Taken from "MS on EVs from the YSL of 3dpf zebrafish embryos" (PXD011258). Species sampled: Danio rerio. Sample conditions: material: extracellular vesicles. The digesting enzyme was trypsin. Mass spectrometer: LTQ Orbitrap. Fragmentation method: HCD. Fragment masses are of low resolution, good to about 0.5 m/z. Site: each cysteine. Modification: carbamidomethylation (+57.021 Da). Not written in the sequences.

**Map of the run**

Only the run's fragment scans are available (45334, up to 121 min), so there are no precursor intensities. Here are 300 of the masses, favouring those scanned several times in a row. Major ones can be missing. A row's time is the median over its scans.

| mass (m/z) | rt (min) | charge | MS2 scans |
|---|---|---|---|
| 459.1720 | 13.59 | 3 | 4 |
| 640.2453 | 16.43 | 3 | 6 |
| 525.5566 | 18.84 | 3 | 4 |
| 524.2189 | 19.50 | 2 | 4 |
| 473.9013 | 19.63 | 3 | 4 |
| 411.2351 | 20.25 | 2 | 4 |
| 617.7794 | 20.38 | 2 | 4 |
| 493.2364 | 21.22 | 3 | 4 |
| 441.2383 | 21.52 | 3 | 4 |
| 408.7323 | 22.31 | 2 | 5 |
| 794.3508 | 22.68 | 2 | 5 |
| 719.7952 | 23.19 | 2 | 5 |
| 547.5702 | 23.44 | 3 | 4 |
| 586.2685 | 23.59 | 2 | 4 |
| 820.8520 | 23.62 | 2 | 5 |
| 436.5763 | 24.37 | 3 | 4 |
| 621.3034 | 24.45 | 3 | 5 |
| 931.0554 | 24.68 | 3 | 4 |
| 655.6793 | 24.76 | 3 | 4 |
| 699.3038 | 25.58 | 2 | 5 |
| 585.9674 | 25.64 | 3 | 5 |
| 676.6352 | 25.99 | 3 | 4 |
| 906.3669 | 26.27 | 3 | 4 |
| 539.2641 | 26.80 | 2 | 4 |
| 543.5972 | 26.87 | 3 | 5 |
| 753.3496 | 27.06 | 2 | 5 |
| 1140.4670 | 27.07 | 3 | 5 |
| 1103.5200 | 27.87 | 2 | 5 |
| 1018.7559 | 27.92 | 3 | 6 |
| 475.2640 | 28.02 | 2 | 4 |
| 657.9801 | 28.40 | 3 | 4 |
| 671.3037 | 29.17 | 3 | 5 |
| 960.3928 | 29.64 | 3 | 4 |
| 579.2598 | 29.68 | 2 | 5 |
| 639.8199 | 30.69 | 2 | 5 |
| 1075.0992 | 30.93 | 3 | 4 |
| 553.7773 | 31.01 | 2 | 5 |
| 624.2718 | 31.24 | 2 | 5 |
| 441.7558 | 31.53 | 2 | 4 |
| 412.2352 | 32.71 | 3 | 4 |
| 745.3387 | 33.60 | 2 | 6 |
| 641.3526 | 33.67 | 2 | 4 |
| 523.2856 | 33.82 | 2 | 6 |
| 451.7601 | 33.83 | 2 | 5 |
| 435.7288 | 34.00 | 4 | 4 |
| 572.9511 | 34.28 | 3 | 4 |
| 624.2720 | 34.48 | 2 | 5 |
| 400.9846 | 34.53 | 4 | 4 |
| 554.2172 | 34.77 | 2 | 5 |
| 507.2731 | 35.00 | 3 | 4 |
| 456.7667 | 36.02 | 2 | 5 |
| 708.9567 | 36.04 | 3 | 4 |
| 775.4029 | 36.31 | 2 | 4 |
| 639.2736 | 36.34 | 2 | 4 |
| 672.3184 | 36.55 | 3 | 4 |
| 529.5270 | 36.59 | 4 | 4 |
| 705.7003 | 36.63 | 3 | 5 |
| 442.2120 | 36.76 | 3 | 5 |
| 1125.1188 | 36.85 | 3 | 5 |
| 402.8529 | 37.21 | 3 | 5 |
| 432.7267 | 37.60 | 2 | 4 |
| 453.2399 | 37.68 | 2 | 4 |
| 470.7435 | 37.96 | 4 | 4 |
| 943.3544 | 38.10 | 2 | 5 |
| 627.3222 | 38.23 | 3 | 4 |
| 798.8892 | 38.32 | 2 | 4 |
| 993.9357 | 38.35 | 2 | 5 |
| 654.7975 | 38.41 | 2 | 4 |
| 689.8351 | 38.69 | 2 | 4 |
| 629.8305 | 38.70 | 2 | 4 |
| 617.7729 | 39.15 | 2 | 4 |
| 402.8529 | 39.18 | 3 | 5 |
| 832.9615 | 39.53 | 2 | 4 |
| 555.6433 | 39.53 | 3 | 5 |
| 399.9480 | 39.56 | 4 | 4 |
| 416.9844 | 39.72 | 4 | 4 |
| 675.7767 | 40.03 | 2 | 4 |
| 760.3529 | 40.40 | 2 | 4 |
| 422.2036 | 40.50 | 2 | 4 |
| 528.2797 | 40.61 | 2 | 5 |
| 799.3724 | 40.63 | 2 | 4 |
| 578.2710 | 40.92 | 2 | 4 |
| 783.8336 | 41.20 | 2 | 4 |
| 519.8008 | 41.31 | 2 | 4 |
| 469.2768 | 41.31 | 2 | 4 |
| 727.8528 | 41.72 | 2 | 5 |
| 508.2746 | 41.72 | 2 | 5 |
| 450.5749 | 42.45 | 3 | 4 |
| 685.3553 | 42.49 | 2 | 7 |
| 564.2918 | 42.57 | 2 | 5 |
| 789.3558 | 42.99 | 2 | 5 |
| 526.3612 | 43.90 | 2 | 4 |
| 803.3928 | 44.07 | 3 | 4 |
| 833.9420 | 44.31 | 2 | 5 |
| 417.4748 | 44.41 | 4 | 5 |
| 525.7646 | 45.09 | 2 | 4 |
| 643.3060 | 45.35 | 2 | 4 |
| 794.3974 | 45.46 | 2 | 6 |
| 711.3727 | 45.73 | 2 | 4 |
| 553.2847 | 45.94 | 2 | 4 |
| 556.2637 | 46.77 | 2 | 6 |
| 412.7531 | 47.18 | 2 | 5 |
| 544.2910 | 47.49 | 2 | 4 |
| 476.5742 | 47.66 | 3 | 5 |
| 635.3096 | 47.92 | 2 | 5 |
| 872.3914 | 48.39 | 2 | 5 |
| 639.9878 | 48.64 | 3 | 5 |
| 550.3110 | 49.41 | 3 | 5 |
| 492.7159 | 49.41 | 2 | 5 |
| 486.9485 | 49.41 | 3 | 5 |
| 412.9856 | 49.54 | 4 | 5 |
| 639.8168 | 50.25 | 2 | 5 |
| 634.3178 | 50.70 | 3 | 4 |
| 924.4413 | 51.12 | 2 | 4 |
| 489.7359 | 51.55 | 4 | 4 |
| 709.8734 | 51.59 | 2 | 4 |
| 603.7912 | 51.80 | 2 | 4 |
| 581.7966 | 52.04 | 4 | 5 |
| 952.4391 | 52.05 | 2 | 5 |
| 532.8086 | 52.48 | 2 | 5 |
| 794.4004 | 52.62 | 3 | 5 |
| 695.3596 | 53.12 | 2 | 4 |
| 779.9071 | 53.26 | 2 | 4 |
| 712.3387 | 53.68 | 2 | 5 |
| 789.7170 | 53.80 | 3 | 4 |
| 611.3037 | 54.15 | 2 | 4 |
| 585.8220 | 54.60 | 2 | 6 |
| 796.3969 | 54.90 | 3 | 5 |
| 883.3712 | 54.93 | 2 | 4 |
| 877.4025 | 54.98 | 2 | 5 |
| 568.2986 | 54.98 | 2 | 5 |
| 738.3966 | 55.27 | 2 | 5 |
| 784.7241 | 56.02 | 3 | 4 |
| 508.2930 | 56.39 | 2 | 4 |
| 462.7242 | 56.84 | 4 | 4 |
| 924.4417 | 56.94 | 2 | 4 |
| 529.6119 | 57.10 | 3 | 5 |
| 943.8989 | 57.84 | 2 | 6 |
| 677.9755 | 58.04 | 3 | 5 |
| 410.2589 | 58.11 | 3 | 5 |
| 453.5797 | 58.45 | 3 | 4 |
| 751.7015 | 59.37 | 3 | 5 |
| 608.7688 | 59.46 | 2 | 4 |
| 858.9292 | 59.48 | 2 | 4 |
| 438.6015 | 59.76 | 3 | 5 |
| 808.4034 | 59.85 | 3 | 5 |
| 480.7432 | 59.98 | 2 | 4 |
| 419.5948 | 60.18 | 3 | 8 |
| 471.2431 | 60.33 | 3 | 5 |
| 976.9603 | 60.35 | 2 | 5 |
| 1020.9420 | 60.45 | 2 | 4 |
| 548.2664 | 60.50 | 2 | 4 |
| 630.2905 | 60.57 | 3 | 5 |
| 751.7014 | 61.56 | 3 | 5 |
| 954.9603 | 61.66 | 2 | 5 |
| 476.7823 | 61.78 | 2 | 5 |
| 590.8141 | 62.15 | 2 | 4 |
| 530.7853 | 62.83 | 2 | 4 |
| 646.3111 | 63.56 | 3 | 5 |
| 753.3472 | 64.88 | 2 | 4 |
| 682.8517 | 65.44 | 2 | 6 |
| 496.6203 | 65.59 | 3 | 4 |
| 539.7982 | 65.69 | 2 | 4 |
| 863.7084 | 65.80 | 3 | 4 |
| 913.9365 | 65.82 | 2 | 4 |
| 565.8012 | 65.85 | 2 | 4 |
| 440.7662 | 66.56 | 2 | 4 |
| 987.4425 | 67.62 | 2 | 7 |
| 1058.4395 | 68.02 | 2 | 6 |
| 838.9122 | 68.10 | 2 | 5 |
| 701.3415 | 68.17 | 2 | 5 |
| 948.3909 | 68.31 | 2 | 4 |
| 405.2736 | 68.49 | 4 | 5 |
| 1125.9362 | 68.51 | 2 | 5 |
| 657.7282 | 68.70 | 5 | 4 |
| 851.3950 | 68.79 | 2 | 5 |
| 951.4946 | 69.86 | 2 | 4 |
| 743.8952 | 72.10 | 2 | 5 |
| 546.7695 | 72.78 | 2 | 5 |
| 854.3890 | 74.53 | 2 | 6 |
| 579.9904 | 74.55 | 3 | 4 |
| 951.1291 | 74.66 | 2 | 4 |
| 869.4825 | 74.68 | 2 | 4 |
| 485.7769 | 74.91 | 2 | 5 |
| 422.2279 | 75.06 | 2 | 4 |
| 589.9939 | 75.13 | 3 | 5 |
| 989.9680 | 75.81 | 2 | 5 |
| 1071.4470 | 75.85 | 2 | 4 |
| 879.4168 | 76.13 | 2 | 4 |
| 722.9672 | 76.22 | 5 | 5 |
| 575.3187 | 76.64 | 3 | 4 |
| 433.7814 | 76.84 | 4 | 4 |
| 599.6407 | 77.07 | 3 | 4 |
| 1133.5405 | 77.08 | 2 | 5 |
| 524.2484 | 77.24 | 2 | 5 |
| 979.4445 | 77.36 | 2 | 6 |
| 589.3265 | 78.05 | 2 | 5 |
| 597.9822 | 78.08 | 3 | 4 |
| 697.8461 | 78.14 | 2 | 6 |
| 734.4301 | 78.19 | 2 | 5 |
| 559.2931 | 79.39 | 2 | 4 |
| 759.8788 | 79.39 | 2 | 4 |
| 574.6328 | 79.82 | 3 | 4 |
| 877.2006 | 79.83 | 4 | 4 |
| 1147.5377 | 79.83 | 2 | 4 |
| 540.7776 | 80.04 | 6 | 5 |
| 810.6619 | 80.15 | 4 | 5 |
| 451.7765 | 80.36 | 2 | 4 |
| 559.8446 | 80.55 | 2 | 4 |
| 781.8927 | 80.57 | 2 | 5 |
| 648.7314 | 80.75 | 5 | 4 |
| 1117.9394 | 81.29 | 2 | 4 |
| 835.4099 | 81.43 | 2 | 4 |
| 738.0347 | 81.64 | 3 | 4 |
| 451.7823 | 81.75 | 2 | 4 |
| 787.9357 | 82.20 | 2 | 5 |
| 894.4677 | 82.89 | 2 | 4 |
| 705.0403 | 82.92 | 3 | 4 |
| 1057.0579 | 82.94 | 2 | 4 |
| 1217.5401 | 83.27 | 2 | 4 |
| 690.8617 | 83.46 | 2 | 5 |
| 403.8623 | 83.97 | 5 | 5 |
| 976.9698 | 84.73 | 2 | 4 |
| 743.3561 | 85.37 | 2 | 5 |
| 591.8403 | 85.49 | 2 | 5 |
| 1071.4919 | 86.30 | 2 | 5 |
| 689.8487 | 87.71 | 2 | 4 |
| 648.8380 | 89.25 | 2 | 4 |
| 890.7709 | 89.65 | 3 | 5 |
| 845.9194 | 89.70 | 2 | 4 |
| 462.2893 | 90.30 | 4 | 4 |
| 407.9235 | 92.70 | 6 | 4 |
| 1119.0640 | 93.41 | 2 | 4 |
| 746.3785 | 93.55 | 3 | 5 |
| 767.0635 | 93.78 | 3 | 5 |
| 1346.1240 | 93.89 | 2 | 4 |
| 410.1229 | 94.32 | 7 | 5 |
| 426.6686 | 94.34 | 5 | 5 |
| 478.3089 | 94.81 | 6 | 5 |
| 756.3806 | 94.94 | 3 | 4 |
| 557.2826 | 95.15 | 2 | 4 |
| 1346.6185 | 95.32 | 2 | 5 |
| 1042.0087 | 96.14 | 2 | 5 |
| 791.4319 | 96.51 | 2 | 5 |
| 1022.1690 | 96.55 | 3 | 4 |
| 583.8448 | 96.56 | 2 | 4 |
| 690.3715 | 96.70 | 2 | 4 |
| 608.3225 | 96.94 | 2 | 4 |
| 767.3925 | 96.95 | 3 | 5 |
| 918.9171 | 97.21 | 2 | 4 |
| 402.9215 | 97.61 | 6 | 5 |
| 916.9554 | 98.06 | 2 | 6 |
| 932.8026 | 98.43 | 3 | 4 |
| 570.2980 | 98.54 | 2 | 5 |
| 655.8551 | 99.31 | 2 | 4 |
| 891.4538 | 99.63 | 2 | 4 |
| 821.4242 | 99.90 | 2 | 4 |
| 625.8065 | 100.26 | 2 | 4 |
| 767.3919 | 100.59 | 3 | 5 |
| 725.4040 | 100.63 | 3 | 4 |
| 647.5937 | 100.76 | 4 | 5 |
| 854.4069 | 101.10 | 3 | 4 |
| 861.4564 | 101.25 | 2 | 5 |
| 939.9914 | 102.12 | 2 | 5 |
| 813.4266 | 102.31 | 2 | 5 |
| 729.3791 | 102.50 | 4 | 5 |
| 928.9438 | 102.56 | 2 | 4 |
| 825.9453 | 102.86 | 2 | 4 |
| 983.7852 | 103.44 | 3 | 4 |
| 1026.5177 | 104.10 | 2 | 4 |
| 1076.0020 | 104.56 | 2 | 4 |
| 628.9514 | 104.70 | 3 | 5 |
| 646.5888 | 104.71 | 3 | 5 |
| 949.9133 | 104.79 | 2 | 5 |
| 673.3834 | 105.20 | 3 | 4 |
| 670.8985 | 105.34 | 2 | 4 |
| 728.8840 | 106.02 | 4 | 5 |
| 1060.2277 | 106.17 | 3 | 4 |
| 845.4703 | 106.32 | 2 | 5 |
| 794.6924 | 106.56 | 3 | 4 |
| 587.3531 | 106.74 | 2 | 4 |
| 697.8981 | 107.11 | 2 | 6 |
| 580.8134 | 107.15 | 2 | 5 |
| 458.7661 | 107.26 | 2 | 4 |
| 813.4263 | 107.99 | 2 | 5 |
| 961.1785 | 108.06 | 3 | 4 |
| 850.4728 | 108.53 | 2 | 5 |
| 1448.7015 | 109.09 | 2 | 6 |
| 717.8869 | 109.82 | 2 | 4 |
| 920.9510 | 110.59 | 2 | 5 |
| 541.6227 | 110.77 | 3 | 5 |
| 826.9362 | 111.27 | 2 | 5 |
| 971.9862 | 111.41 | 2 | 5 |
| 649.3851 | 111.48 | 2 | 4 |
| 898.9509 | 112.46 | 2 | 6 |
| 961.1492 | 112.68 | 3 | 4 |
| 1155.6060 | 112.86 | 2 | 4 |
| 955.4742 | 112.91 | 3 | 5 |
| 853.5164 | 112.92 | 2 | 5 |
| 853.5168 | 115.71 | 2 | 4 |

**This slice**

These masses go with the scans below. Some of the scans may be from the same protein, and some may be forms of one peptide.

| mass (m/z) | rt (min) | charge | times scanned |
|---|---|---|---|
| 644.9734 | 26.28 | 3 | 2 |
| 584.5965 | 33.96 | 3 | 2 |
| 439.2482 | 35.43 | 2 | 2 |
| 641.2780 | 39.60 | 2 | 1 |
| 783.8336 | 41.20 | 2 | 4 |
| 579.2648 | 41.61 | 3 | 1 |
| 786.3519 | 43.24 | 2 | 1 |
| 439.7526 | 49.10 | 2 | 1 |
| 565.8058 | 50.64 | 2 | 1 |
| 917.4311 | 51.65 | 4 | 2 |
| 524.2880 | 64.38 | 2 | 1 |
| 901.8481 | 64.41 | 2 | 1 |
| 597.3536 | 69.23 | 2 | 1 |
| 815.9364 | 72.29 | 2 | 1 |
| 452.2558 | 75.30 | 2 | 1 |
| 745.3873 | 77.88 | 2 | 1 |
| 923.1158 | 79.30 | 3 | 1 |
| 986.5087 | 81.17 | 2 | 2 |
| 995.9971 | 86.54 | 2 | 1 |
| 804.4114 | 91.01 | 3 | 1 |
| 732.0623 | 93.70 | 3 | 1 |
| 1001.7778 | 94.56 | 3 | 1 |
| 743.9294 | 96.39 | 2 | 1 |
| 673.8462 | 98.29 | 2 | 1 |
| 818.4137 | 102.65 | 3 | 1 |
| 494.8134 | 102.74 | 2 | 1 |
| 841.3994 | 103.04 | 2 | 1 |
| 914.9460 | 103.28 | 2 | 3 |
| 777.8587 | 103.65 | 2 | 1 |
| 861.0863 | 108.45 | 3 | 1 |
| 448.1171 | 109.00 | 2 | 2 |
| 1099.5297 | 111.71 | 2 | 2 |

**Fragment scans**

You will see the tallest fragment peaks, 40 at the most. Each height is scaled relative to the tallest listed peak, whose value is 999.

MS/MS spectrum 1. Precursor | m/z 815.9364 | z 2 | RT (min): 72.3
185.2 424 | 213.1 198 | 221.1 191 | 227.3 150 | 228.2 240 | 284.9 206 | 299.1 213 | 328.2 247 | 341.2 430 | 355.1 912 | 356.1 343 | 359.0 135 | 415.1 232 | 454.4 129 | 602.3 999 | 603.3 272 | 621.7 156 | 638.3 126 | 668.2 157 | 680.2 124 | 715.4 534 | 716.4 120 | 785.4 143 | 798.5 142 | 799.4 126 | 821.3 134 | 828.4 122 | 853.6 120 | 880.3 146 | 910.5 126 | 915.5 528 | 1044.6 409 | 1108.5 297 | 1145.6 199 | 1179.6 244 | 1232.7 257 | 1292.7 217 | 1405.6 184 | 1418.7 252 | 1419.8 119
Shortlist:
* LVDASTESIIPATTGR, very high, 99%
Marked peaks: 602.3 -> y6, 715.4 -> y7, 915.5 -> y9, 185.2 -> a2, 1044.6 -> y10, 1108.5 -> b11-H2O, 603.3 -> y6 iso1, 1232.7 -> y12, 1418.7 -> y14, 328.2 -> b3, 1179.6 -> b12-H2O, 1145.6 -> y11, 213.1 -> b2, 785.4 -> b8-H2O, 828.4 -> y8, 1419.8 -> y14 iso1

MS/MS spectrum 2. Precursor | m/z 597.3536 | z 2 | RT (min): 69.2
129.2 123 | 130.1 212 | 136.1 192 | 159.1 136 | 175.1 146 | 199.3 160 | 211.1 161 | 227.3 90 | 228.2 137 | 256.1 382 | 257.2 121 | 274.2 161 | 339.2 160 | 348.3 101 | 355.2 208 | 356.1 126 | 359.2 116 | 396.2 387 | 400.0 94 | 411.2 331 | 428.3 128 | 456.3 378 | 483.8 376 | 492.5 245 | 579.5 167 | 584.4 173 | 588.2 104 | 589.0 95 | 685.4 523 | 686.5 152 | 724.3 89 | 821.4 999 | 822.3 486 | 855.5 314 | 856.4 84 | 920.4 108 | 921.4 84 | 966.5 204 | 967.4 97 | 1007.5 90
Shortlist:
* KGPLIPLDGQR, very high, 98%
Marked peaks: 685.4 -> y6, 396.2 -> b4, 456.3 -> y8²⁺, 686.5 -> y6 iso1, 175.1 -> y1, 400.0 -> y7²⁺

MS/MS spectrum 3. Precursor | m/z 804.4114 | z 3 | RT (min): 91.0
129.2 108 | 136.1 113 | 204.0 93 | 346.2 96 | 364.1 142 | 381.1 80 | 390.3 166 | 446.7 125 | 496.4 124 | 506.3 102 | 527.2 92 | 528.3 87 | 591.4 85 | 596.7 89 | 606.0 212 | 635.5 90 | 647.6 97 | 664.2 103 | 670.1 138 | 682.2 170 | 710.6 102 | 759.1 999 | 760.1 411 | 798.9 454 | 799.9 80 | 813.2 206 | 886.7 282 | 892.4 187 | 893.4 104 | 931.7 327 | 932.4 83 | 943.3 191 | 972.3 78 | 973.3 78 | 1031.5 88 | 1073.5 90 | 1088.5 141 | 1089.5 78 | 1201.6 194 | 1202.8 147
Shortlist:
* RTELFIAAEGIHTGQFIYCGK, very high, 99%
Marked peaks: 886.7 -> b16²⁺, 606.0 -> y10²⁺, 813.2 -> b15²⁺, 1201.6 -> b11, 943.3 -> b17²⁺, 1202.8 -> b11 iso1, 364.1 -> y3, 1088.5 -> b10, 136.1 -> Imm-Y, 204.0 -> y2, 527.2 -> y4, 1073.5 -> y9, 1031.5 -> b9, 591.4 -> b16³⁺, 1089.5 -> b10 iso1, 972.3 -> y8

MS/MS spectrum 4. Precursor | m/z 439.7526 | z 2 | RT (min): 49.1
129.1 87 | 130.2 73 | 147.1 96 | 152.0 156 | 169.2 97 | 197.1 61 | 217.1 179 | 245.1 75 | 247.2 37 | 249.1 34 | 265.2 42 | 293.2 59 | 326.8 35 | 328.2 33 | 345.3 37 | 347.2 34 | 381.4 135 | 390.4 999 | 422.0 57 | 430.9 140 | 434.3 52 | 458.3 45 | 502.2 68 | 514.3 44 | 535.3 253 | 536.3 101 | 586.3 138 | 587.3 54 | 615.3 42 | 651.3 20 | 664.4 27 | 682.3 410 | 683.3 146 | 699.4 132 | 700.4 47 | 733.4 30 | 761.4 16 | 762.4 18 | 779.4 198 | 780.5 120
Shortlist:
* VPFTSSIK, high, 95%
Marked peaks: 390.4 -> y7²⁺, 682.3 -> y6, 535.3 -> y5, 779.4 -> y7, 683.3 -> y6 iso1, 430.9 -> prec-H2O²⁺, 381.4 -> y7-H2O²⁺, 780.5 -> y7 iso1, 536.3 -> y5 iso1, 169.2 -> a2, 147.1 -> y1, 129.1 -> y1-H2O, 197.1 -> b2, 434.3 -> y4, 514.3 -> b5-H2O, 347.2 -> y3, 664.4 -> y6-H2O, 762.4 -> y7-NH3, 761.4 -> y7-H2O

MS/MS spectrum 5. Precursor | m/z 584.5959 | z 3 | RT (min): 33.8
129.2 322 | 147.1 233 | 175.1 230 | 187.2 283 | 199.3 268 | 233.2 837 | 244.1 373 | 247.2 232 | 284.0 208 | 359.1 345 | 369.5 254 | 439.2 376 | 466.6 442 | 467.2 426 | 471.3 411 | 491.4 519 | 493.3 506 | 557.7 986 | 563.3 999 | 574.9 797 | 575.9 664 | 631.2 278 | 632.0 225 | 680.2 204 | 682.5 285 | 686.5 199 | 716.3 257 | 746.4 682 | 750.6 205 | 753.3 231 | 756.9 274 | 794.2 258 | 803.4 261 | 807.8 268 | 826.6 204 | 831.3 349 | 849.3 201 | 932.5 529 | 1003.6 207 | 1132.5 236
Shortlist:
* M[Oxidation]LDDEEATDNELRGK, very high, 99%
Marked peaks: 233.2 -> a2, 746.4 -> y13²⁺, 932.5 -> y8, 491.4 -> b4, 466.6 -> y8²⁺, 831.3 -> y7, 129.2 -> y1-H2O, 187.2 -> y2-NH3, 631.2 -> y11²⁺ or b11-H2O²⁺, 716.3 -> y6, 1132.5 -> y10 or b10-H2O, 147.1 -> y1, 1003.6 -> y9

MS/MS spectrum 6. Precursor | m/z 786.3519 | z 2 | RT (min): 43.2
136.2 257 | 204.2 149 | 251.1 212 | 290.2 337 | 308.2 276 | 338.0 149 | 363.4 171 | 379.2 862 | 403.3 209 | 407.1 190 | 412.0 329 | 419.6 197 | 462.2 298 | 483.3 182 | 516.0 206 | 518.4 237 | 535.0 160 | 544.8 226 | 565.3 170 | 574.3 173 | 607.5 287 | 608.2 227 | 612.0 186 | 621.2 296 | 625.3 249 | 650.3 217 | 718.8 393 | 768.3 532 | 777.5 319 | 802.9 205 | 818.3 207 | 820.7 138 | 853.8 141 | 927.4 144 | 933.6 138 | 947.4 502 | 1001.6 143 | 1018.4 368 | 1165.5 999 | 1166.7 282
Shortlist:
* YSGVFAENGEDAQGK, very high, 99%
Marked peaks: 1165.5 -> y11, 379.2 -> a4, 947.4 -> y9, 1018.4 -> y10, 290.2 -> b3-H2O, 777.5 -> prec-H2O²⁺, 308.2 -> b3, 625.3 -> b6, 518.4 -> y5, 251.1 -> b2, 403.3 -> y4, 818.3 -> y8, 407.1 -> b4, 574.3 -> y11-H2O²⁺, 204.2 -> y2

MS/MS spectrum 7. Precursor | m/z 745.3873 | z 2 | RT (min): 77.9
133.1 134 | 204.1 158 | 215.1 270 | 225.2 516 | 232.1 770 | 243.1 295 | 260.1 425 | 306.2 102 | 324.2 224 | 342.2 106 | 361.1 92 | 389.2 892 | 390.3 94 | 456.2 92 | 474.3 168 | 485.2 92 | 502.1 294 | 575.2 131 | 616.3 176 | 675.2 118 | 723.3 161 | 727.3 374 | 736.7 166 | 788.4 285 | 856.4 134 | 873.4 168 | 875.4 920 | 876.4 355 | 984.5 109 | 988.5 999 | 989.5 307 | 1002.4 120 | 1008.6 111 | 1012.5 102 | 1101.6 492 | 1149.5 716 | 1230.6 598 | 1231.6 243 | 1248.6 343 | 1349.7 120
Shortlist:
* CVEILSGNVETLR, very high, 99%
Marked peaks: 988.5 -> y9, 875.4 -> y8, 389.2 -> y3, 232.1 -> a2, 1230.6 -> y11, 1101.6 -> y10, 260.1 -> b2, 876.4 -> y8 iso1, 989.5 -> y9 iso1, 243.1 -> b2-NH3, 502.1 -> b4, 788.4 -> y7, 1231.6 -> y11 iso1, 616.3 -> y11²⁺, 873.4 -> b8, 474.3 -> a4, 736.7 -> prec-H2O²⁺, 133.1 -> a1, 856.4 -> b8-NH3, 390.3 -> y3 iso1, 361.1 -> a3

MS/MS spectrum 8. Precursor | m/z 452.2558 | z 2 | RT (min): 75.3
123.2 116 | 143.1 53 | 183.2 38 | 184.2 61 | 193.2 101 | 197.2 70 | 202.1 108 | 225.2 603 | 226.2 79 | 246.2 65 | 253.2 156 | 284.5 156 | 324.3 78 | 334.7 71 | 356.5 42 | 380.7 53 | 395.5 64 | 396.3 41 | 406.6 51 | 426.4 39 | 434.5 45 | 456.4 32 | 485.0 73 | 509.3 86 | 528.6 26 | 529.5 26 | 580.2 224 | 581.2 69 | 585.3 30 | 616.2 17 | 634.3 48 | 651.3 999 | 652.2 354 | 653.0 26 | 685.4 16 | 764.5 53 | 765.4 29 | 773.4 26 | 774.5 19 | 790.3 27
Shortlist:
* [Delta:H(2)C(2)]-ILAANYGR, high, 90%
Marked peaks: 651.3 -> y6, 225.2 -> a2, 652.2 -> y6 iso1, 580.2 -> y5, 253.2 -> b2, 509.3 -> y4 or b5, 324.3 -> b3, 581.2 -> y5 iso1, 764.5 -> y7, 634.3 -> y6-NH3, 765.4 -> y7 iso1

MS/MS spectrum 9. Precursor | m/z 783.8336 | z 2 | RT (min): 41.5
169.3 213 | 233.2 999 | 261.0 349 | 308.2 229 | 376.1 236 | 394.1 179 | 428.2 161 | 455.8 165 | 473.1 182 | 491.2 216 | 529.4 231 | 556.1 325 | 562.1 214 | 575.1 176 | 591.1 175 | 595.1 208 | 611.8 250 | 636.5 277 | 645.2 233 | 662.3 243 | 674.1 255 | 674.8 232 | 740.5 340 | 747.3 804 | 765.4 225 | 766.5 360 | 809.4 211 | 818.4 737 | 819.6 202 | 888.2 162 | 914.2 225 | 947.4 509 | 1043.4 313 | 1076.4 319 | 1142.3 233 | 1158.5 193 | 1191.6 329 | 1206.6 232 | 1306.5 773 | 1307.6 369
Compared with scan 5, the neutral mass is about 185.11 Da lighter. Shared peaks include scan 5's b4. Moved by the same mass: that scan's y8 to 747.3 (y6 here), y9 to 818.4 (y7 here).
Shortlist:
* M[Oxidation]LDDEEATDNELR, very high, 99%
Marked peaks: 233.2 -> a2, 747.3 -> y6, 1306.5 -> y11, 818.4 -> y7, 947.4 -> y8, 1307.6 -> y11 iso1, 261.0 -> b2, 1191.6 -> y10, 1076.4 -> y9, 376.1 -> b3, 491.2 -> b4, 819.6 -> y7 iso1, 473.1 -> b4-H2O

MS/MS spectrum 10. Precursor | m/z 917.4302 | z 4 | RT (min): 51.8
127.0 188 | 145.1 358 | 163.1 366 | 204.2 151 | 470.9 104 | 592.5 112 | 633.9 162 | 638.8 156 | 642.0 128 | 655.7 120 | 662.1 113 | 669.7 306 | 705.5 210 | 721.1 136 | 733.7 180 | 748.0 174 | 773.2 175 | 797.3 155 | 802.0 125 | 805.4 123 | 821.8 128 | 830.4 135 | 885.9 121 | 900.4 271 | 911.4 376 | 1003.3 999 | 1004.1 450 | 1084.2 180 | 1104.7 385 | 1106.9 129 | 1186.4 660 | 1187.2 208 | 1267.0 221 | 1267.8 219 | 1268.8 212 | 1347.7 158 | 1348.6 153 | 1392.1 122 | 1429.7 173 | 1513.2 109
Shortlist: unidentified

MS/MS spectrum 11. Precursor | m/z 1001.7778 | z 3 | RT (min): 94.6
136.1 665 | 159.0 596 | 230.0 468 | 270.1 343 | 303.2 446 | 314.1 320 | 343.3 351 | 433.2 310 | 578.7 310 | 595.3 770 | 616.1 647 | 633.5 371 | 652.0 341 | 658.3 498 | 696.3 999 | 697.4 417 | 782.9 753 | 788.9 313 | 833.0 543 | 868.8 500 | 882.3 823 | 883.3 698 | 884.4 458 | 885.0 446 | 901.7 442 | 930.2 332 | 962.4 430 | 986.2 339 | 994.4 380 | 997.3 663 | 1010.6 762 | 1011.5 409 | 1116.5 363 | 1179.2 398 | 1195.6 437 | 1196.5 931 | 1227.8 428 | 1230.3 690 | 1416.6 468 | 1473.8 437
Shortlist:
* LDWDDRTVNDLEDGYGQQWTYEQR as its M+1 isotope, high, 85%
* another sequence or form, very low, 15%
Marked peaks: 696.3 -> y5, 882.3 -> y6, 595.3 -> y4, 1010.6 -> y7, 136.1 -> Imm-Y, 997.3 -> b17²⁺, 616.1 -> b10²⁺, 159.0 -> Imm-W, 303.2 -> y2, 1195.6 -> y9, 697.4 -> y5 iso1, 1011.5 -> y7 iso1

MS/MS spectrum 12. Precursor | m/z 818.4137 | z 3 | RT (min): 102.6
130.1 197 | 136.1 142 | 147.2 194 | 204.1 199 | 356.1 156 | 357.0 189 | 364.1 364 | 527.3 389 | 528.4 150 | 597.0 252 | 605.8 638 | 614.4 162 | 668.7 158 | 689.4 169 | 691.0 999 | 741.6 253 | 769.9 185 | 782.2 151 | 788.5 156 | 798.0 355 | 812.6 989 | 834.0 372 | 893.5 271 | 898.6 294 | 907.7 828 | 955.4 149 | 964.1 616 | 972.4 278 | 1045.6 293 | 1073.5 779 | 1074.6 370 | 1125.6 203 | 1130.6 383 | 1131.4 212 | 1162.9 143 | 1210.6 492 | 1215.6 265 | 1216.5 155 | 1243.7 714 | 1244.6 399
Shortlist: no confident match

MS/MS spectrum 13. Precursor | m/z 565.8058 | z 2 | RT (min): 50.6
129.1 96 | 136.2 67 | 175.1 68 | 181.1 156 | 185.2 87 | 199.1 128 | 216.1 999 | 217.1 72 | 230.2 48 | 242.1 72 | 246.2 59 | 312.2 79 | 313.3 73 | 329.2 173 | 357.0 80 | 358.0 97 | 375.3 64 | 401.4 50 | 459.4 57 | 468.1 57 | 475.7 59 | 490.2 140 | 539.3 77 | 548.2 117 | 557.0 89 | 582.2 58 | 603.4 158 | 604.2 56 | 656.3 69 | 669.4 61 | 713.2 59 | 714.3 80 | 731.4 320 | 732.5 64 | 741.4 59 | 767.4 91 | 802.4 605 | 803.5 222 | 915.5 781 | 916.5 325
Shortlist:
* SQLAQLDEVK, very high, 99%
Marked peaks: 216.1 -> b2, 915.5 -> y8, 802.4 -> y7, 916.5 -> y8 iso1, 731.4 -> y6, 803.5 -> y7 iso1, 329.2 -> b3, 603.4 -> y5, 490.2 -> y4, 199.1 -> b2-NH3, 129.1 -> y1-H2O, 557.0 -> prec-H2O²⁺, 714.3 -> y6-NH3, 312.2 -> b3-NH3, 732.5 -> y6 iso1, 375.3 -> y3, 246.2 -> y2, 604.2 -> y5 iso1

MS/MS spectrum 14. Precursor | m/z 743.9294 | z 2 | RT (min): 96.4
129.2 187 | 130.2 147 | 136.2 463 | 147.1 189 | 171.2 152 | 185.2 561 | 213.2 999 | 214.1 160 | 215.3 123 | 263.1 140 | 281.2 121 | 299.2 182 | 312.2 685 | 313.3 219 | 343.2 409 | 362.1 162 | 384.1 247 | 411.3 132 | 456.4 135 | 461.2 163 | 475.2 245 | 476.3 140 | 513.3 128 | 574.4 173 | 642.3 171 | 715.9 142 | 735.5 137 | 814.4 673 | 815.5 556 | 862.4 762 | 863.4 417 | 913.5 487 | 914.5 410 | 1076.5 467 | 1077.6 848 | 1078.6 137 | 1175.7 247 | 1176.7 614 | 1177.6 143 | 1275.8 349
Shortlist:
* VLVVYVGDGELPVK, very high, 99%
Marked peaks: 213.2 -> b2, 312.2 -> b3, 814.4 -> y8, 185.2 -> a2, 913.5 -> y9, 1076.5 -> y10, 136.2 -> Imm-Y, 343.2 -> y3, 1175.7 -> y11, 147.1 -> y1, 129.2 -> y1-H2O, 574.4 -> b5, 642.3 -> y6, 456.4 -> y4, 411.3 -> b4

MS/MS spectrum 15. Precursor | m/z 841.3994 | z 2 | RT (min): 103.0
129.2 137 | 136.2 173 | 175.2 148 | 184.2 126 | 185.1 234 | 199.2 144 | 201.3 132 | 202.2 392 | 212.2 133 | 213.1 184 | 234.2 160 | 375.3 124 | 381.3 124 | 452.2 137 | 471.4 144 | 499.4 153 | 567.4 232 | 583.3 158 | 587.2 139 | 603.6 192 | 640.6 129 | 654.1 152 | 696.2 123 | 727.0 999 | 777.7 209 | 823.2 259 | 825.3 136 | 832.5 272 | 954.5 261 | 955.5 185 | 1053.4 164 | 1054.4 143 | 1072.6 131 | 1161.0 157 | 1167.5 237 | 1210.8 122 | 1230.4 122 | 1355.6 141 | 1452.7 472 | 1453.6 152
Shortlist:
* QTPGMNVEELMAFSK, very high, 99%
Marked peaks: 727.0 -> y13²⁺, 1452.7 -> y13, 202.2 -> a2, 832.5 -> prec-H2O²⁺, 954.5 -> y8, 1167.5 -> y10, 777.7 -> y14²⁺, 955.5 -> y8 iso1, 213.1 -> b2-NH3, 1053.4 -> y9, 234.2 -> y2, 583.3 -> y5, 1453.6 -> y13 iso1, 1355.6 -> y12, 129.2 -> y1-H2O, 452.2 -> y4, 825.3 -> y7, 212.2 -> b2-H2O, 381.3 -> y3, 696.2 -> y6, 1230.4 -> b11

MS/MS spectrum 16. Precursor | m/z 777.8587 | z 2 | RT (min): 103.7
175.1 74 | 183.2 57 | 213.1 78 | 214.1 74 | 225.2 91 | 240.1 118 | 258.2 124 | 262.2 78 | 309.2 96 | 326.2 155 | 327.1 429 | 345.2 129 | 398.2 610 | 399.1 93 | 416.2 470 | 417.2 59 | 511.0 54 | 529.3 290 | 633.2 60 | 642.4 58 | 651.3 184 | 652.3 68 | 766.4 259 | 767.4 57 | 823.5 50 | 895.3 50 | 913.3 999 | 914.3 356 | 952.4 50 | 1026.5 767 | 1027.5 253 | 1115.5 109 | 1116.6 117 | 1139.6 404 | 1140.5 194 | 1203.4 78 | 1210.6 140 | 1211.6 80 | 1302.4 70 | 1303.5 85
Shortlist:
* [Acetyl]-ASGSALIFDEEMSR, very high, 99%
Marked peaks: 913.3 -> y7, 1026.5 -> y8, 398.2 -> b5-H2O, 416.2 -> b5, 327.1 -> b4-H2O, 1139.6 -> y9, 914.3 -> y7 iso1, 529.3 -> b6, 766.4 -> y6, 1027.5 -> y8 iso1, 1140.5 -> y9 iso1, 651.3 -> y5, 1210.6 -> y10, 345.2 -> b4, 258.2 -> b3, 240.1 -> b3-H2O, 399.1 -> b5-H2O iso1, 1211.6 -> y10 iso1, 262.2 -> y2, 175.1 -> y1, 652.3 -> y5 iso1, 633.2 -> y5-H2O, 417.2 -> b5 iso1, 642.4 -> b7, 767.4 -> y6 iso1, 183.2 -> b2-H2O, 895.3 -> y7-H2O

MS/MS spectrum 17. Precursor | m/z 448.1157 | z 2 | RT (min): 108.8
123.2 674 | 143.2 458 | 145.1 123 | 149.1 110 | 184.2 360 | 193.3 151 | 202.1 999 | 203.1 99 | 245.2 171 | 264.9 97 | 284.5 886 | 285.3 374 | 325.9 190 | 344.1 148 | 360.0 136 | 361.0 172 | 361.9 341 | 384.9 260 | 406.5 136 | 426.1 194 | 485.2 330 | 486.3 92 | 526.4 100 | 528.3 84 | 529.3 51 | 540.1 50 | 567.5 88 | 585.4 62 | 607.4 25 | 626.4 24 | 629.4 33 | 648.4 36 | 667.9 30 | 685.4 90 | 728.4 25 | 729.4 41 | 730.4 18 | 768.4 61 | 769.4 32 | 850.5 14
Shortlist: none found

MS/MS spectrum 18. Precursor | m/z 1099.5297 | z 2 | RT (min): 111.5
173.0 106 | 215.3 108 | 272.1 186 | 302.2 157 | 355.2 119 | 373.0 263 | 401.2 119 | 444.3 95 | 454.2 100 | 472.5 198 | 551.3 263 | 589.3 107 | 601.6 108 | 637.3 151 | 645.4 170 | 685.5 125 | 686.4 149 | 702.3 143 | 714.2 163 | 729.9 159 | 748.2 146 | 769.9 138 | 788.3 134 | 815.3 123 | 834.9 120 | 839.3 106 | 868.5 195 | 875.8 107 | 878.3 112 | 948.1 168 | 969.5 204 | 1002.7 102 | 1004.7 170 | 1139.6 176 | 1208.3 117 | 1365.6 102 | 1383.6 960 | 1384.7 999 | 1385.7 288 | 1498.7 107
Shortlist:
* TAEAVDDIPFGITSDDSVFAK, very high, 99%
Marked peaks: 1384.7 -> y13 iso1, 1383.6 -> y13, 551.3 -> y5, 969.5 -> y9, 472.5 -> b5, 868.5 -> y8, 1139.6 -> y11, 1004.7 -> y19-H2O²⁺, 302.2 -> b3, 702.3 -> b7, 815.3 -> b8, 355.2 -> b4-H2O, 173.0 -> b2, 1365.6 -> y13-H2O, 454.2 -> b5-H2O, 444.3 -> a5

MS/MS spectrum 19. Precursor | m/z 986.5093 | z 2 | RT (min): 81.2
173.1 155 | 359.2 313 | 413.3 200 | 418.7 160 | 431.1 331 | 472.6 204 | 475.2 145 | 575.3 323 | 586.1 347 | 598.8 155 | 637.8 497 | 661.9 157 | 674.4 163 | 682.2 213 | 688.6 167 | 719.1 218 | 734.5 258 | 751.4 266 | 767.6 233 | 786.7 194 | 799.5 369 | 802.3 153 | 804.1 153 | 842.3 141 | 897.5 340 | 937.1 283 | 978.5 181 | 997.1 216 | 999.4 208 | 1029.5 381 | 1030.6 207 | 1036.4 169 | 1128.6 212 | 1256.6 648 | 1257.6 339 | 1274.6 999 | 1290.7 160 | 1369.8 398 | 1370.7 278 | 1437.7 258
Shortlist:
* SSNSNIIQVDQSGLGLPSR, high, 90%
Marked peaks: 1256.6 -> y12, 1369.8 -> y13, 1029.5 -> y10, 897.5 -> y9-NH3, 1257.6 -> y12 iso1, 575.3 -> a6, 359.2 -> y3, 1370.7 -> y13 iso1, 1128.6 -> y11, 1030.6 -> y10 iso1, 978.5 -> prec-NH3²⁺

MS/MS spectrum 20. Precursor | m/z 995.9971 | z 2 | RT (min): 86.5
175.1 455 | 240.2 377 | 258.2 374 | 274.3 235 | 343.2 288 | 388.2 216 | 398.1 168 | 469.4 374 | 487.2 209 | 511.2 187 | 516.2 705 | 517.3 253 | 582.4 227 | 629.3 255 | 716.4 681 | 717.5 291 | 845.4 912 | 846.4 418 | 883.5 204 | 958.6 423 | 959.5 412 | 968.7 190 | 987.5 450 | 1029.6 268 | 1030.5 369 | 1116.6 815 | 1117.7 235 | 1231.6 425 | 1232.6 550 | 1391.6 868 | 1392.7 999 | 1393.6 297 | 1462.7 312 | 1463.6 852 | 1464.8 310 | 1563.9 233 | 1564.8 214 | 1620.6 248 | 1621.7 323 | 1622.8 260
Shortlist:
* ISGLGTACDSALESIQNVR, very high, 99%
Marked peaks: 845.4 -> y7, 1391.6 -> y12, 1116.6 -> y10, 516.2 -> y4, 716.4 -> y6, 175.1 -> y1, 1231.6 -> y11, 958.6 -> y8, 846.4 -> y7 iso1, 240.2 -> b3-H2O, 258.2 -> b3, 1462.7 -> y13, 717.5 -> y6 iso1, 343.2 -> a4, 1029.6 -> y9, 629.3 -> y5, 517.3 -> y4 iso1, 1620.6 -> y15, 274.3 -> y2, 1117.7 -> y10 iso1, 1563.9 -> y14, 582.4 -> b7-H2O, 388.2 -> y3, 1564.8 -> y14 iso1, 511.2 -> b6-H2O

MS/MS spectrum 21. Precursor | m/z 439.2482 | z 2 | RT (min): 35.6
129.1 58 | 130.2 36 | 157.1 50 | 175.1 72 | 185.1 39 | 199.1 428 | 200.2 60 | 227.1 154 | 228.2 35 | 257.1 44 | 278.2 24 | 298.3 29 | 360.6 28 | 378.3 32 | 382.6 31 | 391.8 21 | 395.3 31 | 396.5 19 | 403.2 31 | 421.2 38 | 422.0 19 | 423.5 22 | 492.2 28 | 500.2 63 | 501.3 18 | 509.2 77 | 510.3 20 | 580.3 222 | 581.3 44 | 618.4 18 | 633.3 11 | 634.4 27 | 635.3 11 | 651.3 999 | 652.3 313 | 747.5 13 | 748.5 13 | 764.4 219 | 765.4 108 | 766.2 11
Compared with scan 8, the neutral mass is about 26.02 Da lighter. Recurring here: scan 8's y5, y6 and y7. Moved by the same mass: scan 8's b2 to 227.1, b3 to 298.3.
Shortlist:
* ILAANYGR, very high, 98%
Marked peaks: 651.3 -> y6, 199.1 -> a2, 652.3 -> y6 iso1, 580.3 -> y5, 764.4 -> y7, 227.1 -> b2, 765.4 -> y7 iso1, 509.2 -> y4, 175.1 -> y1, 157.1 -> y1-H2O, 581.3 -> y5 iso1, 378.3 -> y3-NH3, 395.3 -> y3, 298.3 -> b3, 492.2 -> y4-NH3, 634.4 -> y6-NH3, 510.3 -> y4 iso1, 635.3 -> y6-NH3 iso1

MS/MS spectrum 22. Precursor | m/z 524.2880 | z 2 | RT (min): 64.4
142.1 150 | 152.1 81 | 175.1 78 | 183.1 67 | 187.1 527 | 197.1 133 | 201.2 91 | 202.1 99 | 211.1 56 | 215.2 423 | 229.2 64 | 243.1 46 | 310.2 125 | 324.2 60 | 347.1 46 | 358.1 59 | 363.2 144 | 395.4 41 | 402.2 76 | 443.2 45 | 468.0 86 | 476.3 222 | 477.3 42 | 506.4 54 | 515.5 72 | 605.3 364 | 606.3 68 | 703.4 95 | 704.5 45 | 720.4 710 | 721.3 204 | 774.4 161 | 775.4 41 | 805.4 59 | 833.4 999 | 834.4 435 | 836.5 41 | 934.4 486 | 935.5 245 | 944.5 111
Shortlist:
* LTLDELSTR, very high, 99%
Marked peaks: 833.4 -> y7, 720.4 -> y6, 187.1 -> a2, 934.4 -> y8, 834.4 -> y7 iso1, 215.2 -> b2, 605.3 -> y5, 935.5 -> y8 iso1, 476.3 -> y4, 721.3 -> y6 iso1, 363.2 -> y3, 197.1 -> b2-H2O, 310.2 -> b3-H2O, 703.4 -> y6-NH3, 468.0 -> y8²⁺, 175.1 -> y1, 515.5 -> prec-H2O²⁺, 606.3 -> y5 iso1, 443.2 -> b4, 704.5 -> y6-NH3 iso1, 477.3 -> y4 iso1

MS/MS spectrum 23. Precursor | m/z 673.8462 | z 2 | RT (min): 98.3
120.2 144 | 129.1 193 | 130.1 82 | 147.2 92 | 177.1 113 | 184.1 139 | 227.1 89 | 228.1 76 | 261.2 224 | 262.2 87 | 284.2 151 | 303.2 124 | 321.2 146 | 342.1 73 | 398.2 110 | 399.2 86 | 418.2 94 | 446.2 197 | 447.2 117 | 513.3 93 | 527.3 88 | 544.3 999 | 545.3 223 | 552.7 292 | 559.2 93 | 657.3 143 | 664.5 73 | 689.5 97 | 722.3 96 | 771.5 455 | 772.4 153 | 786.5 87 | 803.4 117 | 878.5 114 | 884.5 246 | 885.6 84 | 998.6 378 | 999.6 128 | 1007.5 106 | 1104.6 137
Shortlist:
* GSGFNINLPWNK, very high, 99%
Marked peaks: 544.3 -> y4, 771.5 -> y6, 998.6 -> y8, 884.5 -> y7, 261.2 -> y2, 545.3 -> y4 iso1, 446.2 -> b5-NH3, 129.1 -> y1-H2O, 772.4 -> y6 iso1, 321.2 -> a4, 120.2 -> Imm-F, 657.3 -> y5, 184.1 -> b3-H2O, 999.6 -> y8 iso1, 803.4 -> b8, 447.2 -> y3, 559.2 -> b6-NH3, 147.2 -> y1, 527.3 -> y4-NH3, 786.5 -> b8-NH3, 885.6 -> y7 iso1

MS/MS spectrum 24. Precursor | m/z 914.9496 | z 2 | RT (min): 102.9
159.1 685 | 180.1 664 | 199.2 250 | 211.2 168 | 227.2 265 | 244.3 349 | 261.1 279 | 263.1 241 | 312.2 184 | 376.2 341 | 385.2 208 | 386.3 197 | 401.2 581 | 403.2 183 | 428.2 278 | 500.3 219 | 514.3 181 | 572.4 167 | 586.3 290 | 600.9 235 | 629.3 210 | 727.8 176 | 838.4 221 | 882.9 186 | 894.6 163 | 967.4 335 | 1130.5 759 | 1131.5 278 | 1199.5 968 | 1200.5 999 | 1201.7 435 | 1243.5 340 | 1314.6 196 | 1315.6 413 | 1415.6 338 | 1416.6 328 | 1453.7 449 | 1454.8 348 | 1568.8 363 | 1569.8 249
Shortlist:
* LLWTDPACEIEVPER as its M+1 isotope, very high, 99%
Marked peaks: 1199.5 -> y10, 159.1 -> Imm-W, 401.2 -> y3, 1415.6 -> y12, 1416.6 -> y12 iso1, 227.2 -> b2, 199.2 -> a2, 500.3 -> y4, 629.3 -> y5 or b5, 385.2 -> a3, 1314.6 -> y11, 514.3 -> b4

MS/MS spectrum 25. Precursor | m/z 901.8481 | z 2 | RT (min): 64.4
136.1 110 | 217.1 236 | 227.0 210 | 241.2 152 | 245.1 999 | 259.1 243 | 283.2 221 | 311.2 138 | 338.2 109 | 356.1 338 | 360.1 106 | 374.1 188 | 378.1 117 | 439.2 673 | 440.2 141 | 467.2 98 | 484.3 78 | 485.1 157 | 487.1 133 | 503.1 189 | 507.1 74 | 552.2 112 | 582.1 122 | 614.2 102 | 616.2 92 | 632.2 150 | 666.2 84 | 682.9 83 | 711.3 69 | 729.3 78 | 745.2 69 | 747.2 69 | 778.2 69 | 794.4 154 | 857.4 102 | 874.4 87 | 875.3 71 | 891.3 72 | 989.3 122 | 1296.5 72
Shortlist:
* YFQINQDEEEEDED, very high, 99%
Marked peaks: 245.1 -> y2-H2O, 439.2 -> b3, 283.2 -> a2, 794.4 -> b6, 440.2 -> b3 iso1, 311.2 -> b2, 378.1 -> y3, 552.2 -> b4, 360.1 -> y3-H2O, 666.2 -> b5, 507.1 -> y4, 891.3 -> b7-H2O, 1296.5 -> b10, 747.2 -> y6-H2O

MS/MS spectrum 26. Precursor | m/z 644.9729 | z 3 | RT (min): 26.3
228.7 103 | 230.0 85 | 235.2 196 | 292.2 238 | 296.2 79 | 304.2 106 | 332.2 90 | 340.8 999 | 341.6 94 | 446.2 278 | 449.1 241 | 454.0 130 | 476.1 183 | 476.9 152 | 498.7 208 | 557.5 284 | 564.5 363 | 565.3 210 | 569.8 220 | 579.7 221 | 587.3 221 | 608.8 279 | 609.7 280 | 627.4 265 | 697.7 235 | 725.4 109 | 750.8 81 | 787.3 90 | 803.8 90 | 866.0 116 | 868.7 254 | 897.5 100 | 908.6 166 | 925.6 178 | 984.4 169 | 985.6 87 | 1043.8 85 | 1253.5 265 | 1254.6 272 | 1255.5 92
Shortlist:
* TPESSHEGVITDPHSPSR, high, 90%
Marked peaks: 340.8 -> y6²⁺, 446.2 -> y4, 627.4 -> b12²⁺, 1253.5 -> b12, 292.2 -> y5²⁺, 587.3 -> b17³⁺, 569.8 -> b11²⁺, 803.8 -> y15²⁺

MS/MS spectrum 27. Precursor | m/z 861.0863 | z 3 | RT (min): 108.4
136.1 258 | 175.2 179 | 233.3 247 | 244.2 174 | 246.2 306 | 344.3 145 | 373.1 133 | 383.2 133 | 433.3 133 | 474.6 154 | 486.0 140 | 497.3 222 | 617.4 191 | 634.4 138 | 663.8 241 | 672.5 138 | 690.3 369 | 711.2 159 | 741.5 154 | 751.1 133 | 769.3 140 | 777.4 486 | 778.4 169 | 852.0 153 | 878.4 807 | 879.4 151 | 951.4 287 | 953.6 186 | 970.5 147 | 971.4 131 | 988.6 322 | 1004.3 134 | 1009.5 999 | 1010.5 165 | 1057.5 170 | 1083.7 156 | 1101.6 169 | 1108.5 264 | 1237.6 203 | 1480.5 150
Shortlist:
* FLTALAQDGAINEEVMTSSELDAR, very high, 99%
Marked peaks: 1009.5 -> y9, 878.4 -> y8, 777.4 -> y7, 690.3 -> y6, 988.6 -> b10, 246.2 -> y2, 1108.5 -> y10, 233.3 -> a2, 663.8 -> b13-H2O²⁺, 1237.6 -> y11, 617.4 -> b6, 175.2 -> y1, 244.2 -> b2-NH3, 1101.6 -> b11 or y21-H2O²⁺, 778.4 -> y7 iso1, 1010.5 -> y9 iso1, 1083.7 -> b11-H2O, 879.4 -> y8 iso1, 1480.5 -> y13, 970.5 -> b10-H2O, 344.3 -> b3-H2O or y3-NH3, 433.3 -> b4

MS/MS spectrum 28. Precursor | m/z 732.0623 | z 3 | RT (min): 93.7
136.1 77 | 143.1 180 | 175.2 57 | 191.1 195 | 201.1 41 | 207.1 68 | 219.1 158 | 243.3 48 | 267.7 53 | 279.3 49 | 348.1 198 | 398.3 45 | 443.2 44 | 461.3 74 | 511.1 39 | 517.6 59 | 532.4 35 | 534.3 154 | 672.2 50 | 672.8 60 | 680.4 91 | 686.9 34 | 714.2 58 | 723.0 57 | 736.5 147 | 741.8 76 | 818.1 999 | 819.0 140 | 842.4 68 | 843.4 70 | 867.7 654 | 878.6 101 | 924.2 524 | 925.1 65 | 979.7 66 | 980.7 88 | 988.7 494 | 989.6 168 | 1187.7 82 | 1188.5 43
Shortlist:
* SMELVYQRPLVSSGIPVYR, very high, 99%
Marked peaks: 818.1 -> y14²⁺, 867.7 -> y15²⁺, 924.2 -> y16²⁺, 988.7 -> y17²⁺, 348.1 -> b3, 191.1 -> a2, 219.1 -> b2, 534.3 -> y4, 736.5 -> y13²⁺, 878.6 -> y8, 1187.7 -> y11, 136.1 -> Imm-Y, 461.3 -> b4, 979.7 -> y17-H2O²⁺, 672.8 -> y12²⁺, 175.2 -> y1, 267.7 -> y4²⁺, 443.2 -> b4-H2O, 1188.5 -> y11 iso1, 201.1 -> b2-H2O

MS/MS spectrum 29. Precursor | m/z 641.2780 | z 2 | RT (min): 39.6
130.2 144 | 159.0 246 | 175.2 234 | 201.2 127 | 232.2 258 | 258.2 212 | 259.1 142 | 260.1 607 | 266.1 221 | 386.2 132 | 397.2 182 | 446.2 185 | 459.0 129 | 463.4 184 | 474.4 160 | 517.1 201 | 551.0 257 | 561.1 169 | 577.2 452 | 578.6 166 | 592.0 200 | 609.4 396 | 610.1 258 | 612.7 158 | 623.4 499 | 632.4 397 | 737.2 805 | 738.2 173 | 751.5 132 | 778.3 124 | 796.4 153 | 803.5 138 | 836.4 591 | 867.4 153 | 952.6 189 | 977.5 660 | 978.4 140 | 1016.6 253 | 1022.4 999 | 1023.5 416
Shortlist:
* VCWVCNGSGSR, very high, 99%
Marked peaks: 1022.4 -> y9, 737.2 -> y7, 260.1 -> b2, 836.4 -> y8, 577.2 -> y6, 1023.5 -> y9 iso1, 632.4 -> prec-H2O²⁺, 232.2 -> y5²⁺ or a2, 159.0 -> Imm-W, 175.2 -> y1, 592.0 -> y10²⁺, 446.2 -> b3, 738.2 -> y7 iso1

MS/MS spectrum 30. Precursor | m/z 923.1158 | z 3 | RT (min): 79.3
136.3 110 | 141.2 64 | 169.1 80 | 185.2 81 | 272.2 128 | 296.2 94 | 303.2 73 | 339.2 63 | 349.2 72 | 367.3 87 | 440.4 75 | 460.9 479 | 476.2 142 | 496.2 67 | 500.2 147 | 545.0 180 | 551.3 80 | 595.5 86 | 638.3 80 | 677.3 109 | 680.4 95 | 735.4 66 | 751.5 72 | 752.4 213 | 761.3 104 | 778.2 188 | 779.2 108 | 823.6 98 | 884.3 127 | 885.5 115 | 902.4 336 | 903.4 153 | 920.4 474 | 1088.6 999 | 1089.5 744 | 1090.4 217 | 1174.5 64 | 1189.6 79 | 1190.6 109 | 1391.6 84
Shortlist:
* EPSAPSFSVPSYQSNTPAPAGGPTPAPR, high, 90%
Marked peaks: 1088.6 -> y12, 1089.5 -> y12 iso1, 460.9 -> y10²⁺, 920.4 -> y10, 902.4 -> b9, 752.4 -> y8, 545.0 -> y12²⁺, 500.2 -> b10²⁺, 272.2 -> y2, 884.3 -> b9-H2O, 677.3 -> y7-H2O, 823.6 -> y9, 296.2 -> b3-H2O, 367.3 -> b4-H2O, 595.5 -> y13²⁺, 638.3 -> y6, 551.3 -> b6-H2O, 1189.6 -> y13, 440.4 -> y4, 496.2 -> y11²⁺, 735.4 -> y8-NH3, 339.2 -> y7-H2O²⁺

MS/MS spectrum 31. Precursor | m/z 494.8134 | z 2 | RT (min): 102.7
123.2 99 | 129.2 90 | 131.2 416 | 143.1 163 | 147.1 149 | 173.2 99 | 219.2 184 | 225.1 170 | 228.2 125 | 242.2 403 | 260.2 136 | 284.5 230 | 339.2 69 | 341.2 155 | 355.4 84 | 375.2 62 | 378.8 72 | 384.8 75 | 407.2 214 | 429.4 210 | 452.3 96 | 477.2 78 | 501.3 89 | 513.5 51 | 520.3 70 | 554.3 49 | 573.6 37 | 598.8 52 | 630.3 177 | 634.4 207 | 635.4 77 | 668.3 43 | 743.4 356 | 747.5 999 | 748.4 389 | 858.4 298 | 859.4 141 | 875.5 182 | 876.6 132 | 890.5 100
Shortlist:
* LQLNLFLK, very high, 99%
Marked peaks: 747.5 -> y6, 242.2 -> b2, 748.4 -> y6 iso1, 858.4 -> y7-NH3, 407.2 -> y3, 634.4 -> y5, 875.5 -> y7, 225.1 -> b2-NH3, 147.1 -> y1, 859.4 -> y7-NH3 iso1, 260.2 -> y2, 876.6 -> y7 iso1, 452.3 -> b4-NH3, 129.2 -> y1-H2O, 355.4 -> b3, 635.4 -> y5 iso1, 520.3 -> y4, 554.3 -> a5

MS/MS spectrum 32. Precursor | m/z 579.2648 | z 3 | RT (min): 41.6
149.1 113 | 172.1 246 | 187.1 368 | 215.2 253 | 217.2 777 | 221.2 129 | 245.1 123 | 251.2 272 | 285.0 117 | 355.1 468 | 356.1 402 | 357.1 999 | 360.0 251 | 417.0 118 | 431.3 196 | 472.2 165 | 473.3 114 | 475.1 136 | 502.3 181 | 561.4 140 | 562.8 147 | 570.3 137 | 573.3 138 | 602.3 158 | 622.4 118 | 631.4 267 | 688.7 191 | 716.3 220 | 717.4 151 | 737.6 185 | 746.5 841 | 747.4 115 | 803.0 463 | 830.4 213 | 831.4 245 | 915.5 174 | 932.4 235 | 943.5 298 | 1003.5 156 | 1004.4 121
Relative to scan 5, this peptide measures about 15.99 Da lighter. Recurring here: scan 5's y6, y7, y8, y9 and y13²⁺. Shifted by that mass: that scan's b4 to 475.1.
Shortlist:
* MLDDEEATDNELRGK, very high, 99%
Marked peaks: 746.5 -> y13²⁺, 217.2 -> a2, 803.0 -> y14²⁺, 631.4 -> y11²⁺, 360.0 -> b3, 831.4 -> y7, 932.4 -> y8, 716.3 -> y6, 688.7 -> y12²⁺ or b12²⁺, 502.3 -> y9²⁺, 602.3 -> y5, 1003.5 -> y9, 573.3 -> prec-H2O³⁺, 475.1 -> b4, 245.1 -> b2, 1004.4 -> y9 iso1, 622.4 -> y11-H2O²⁺, 473.3 -> y4

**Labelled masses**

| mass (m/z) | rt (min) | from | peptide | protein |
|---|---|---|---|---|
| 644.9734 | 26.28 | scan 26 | TPESSHEGVITDPHSPSR | ece1 |
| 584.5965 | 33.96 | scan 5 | M[Oxidation]LDDEEATDNELRGK | pdcd6ip |
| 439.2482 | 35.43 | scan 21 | ILAANYGR | si:ch211-226h8.14 |
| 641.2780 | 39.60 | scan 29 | VCWVCNGSGSR | ssuh2 |
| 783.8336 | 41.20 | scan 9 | M[Oxidation]LDDEEATDNELR | pdcd6ip |
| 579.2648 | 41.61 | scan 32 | MLDDEEATDNELRGK | pdcd6ip |
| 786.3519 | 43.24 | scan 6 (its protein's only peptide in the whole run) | YSGVFAENGEDAQGK | c1galt1c1 (rests on one peptide) |
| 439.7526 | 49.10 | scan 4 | VPFTSSIK | ssuh2 |
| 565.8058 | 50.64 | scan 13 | SQLAQLDEVK | pdcd6ip |
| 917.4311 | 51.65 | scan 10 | unknown | - |
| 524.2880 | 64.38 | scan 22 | LTLDELSTR | atp1a2a |
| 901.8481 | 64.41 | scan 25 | YFQINQDEEEEDED | rpl22 |
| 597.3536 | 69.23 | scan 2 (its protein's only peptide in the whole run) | KGPLIPLDGQR | srgn (rests on one peptide) |
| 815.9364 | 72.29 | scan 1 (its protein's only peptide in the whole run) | LVDASTESIIPATTGR | hgsnat (rests on one peptide) |
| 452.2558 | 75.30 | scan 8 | [Delta:H(2)C(2)]-ILAANYGR | si:ch211-226h8.14 |
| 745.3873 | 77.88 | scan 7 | CVEILSGNVETLR | atp1a2a |
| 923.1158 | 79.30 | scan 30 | EPSAPSFSVPSYQSNTPAPAGGPTPAPR | pdcd6ip |
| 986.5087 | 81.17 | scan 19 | SSNSNIIQVDQSGLGLPSR | ece1 |
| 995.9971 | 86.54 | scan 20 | ISGLGTACDSALESIQNVR | hdac10 |
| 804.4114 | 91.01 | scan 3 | RTELFIAAEGIHTGQFIYCGK | rpl8 |
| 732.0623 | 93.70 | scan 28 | SMELVYQRPLVSSGIPVYR | scarb1 |
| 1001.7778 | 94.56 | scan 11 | LDWDDRTVNDLEDGYGQQWTYEQR as its M+1 isotope | atp1a2a |
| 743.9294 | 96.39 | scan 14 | VLVVYVGDGELPVK | hdac10 |
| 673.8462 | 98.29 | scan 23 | GSGFNINLPWNK | hdac10 |
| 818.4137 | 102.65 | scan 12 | unknown | - |
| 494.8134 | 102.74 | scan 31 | LQLNLFLK | scarb1 |
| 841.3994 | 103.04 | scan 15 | QTPGMNVEELMAFSK | hdac10 |
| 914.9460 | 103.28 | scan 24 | LLWTDPACEIEVPER as its M+1 isotope | hdac10 |
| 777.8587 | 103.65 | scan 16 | [Acetyl]-ASGSALIFDEEMSR | hdac10 |
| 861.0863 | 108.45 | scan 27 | FLTALAQDGAINEEVMTSSELDAR | pdcd6ip |
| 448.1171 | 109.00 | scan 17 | unknown | - |
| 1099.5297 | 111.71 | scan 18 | TAEAVDDIPFGITSDDSVFAK | p4hb |

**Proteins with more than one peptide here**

- Scans 4 and 29: 2 peptides of Protein SSUH2 homolog (ssuh2, Q08C76). These scans cover residues 157-164 and 187-197 of its 361 residues.
- Scans 5, 9, 13, 27, 30 and 32: 5 peptides of Programmed cell death 6-interacting protein (pdcd6ip, A0A8M2B6D5). These scans cover residues 459-473, 556-565, 586-609 and 718-745 of its 871 residues.
- Scans 7, 11 and 22: 3 peptides of Sodium/potassium-transporting ATPase subunit alpha (atp1a2a, Q9DGL5). These scans cover residues 41-49, 454-466 and 882-905 of its 1017 residues.
- Scans 14, 15, 16, 20, 23 and 24: 6 peptides of Polyamine deacetylase HDAC10 (hdac10, F1QCV2). These scans cover residues 2-15, 18-32, 76-90, 221-232, 331-349 and 510-523 of its 675 residues.
- Scans 19 and 26: 2 peptides of Endothelin-converting enzyme 1 (ece1, A0A8M1NC81). These scans cover residues 244-262 and 715-732 of its 766 residues.
- Scans 28 and 31: 2 peptides of Scavenger receptor class B member 1 (scarb1, A0A8M6Z8R4). These scans cover residues 280-298 and 386-393 of its 511 residues.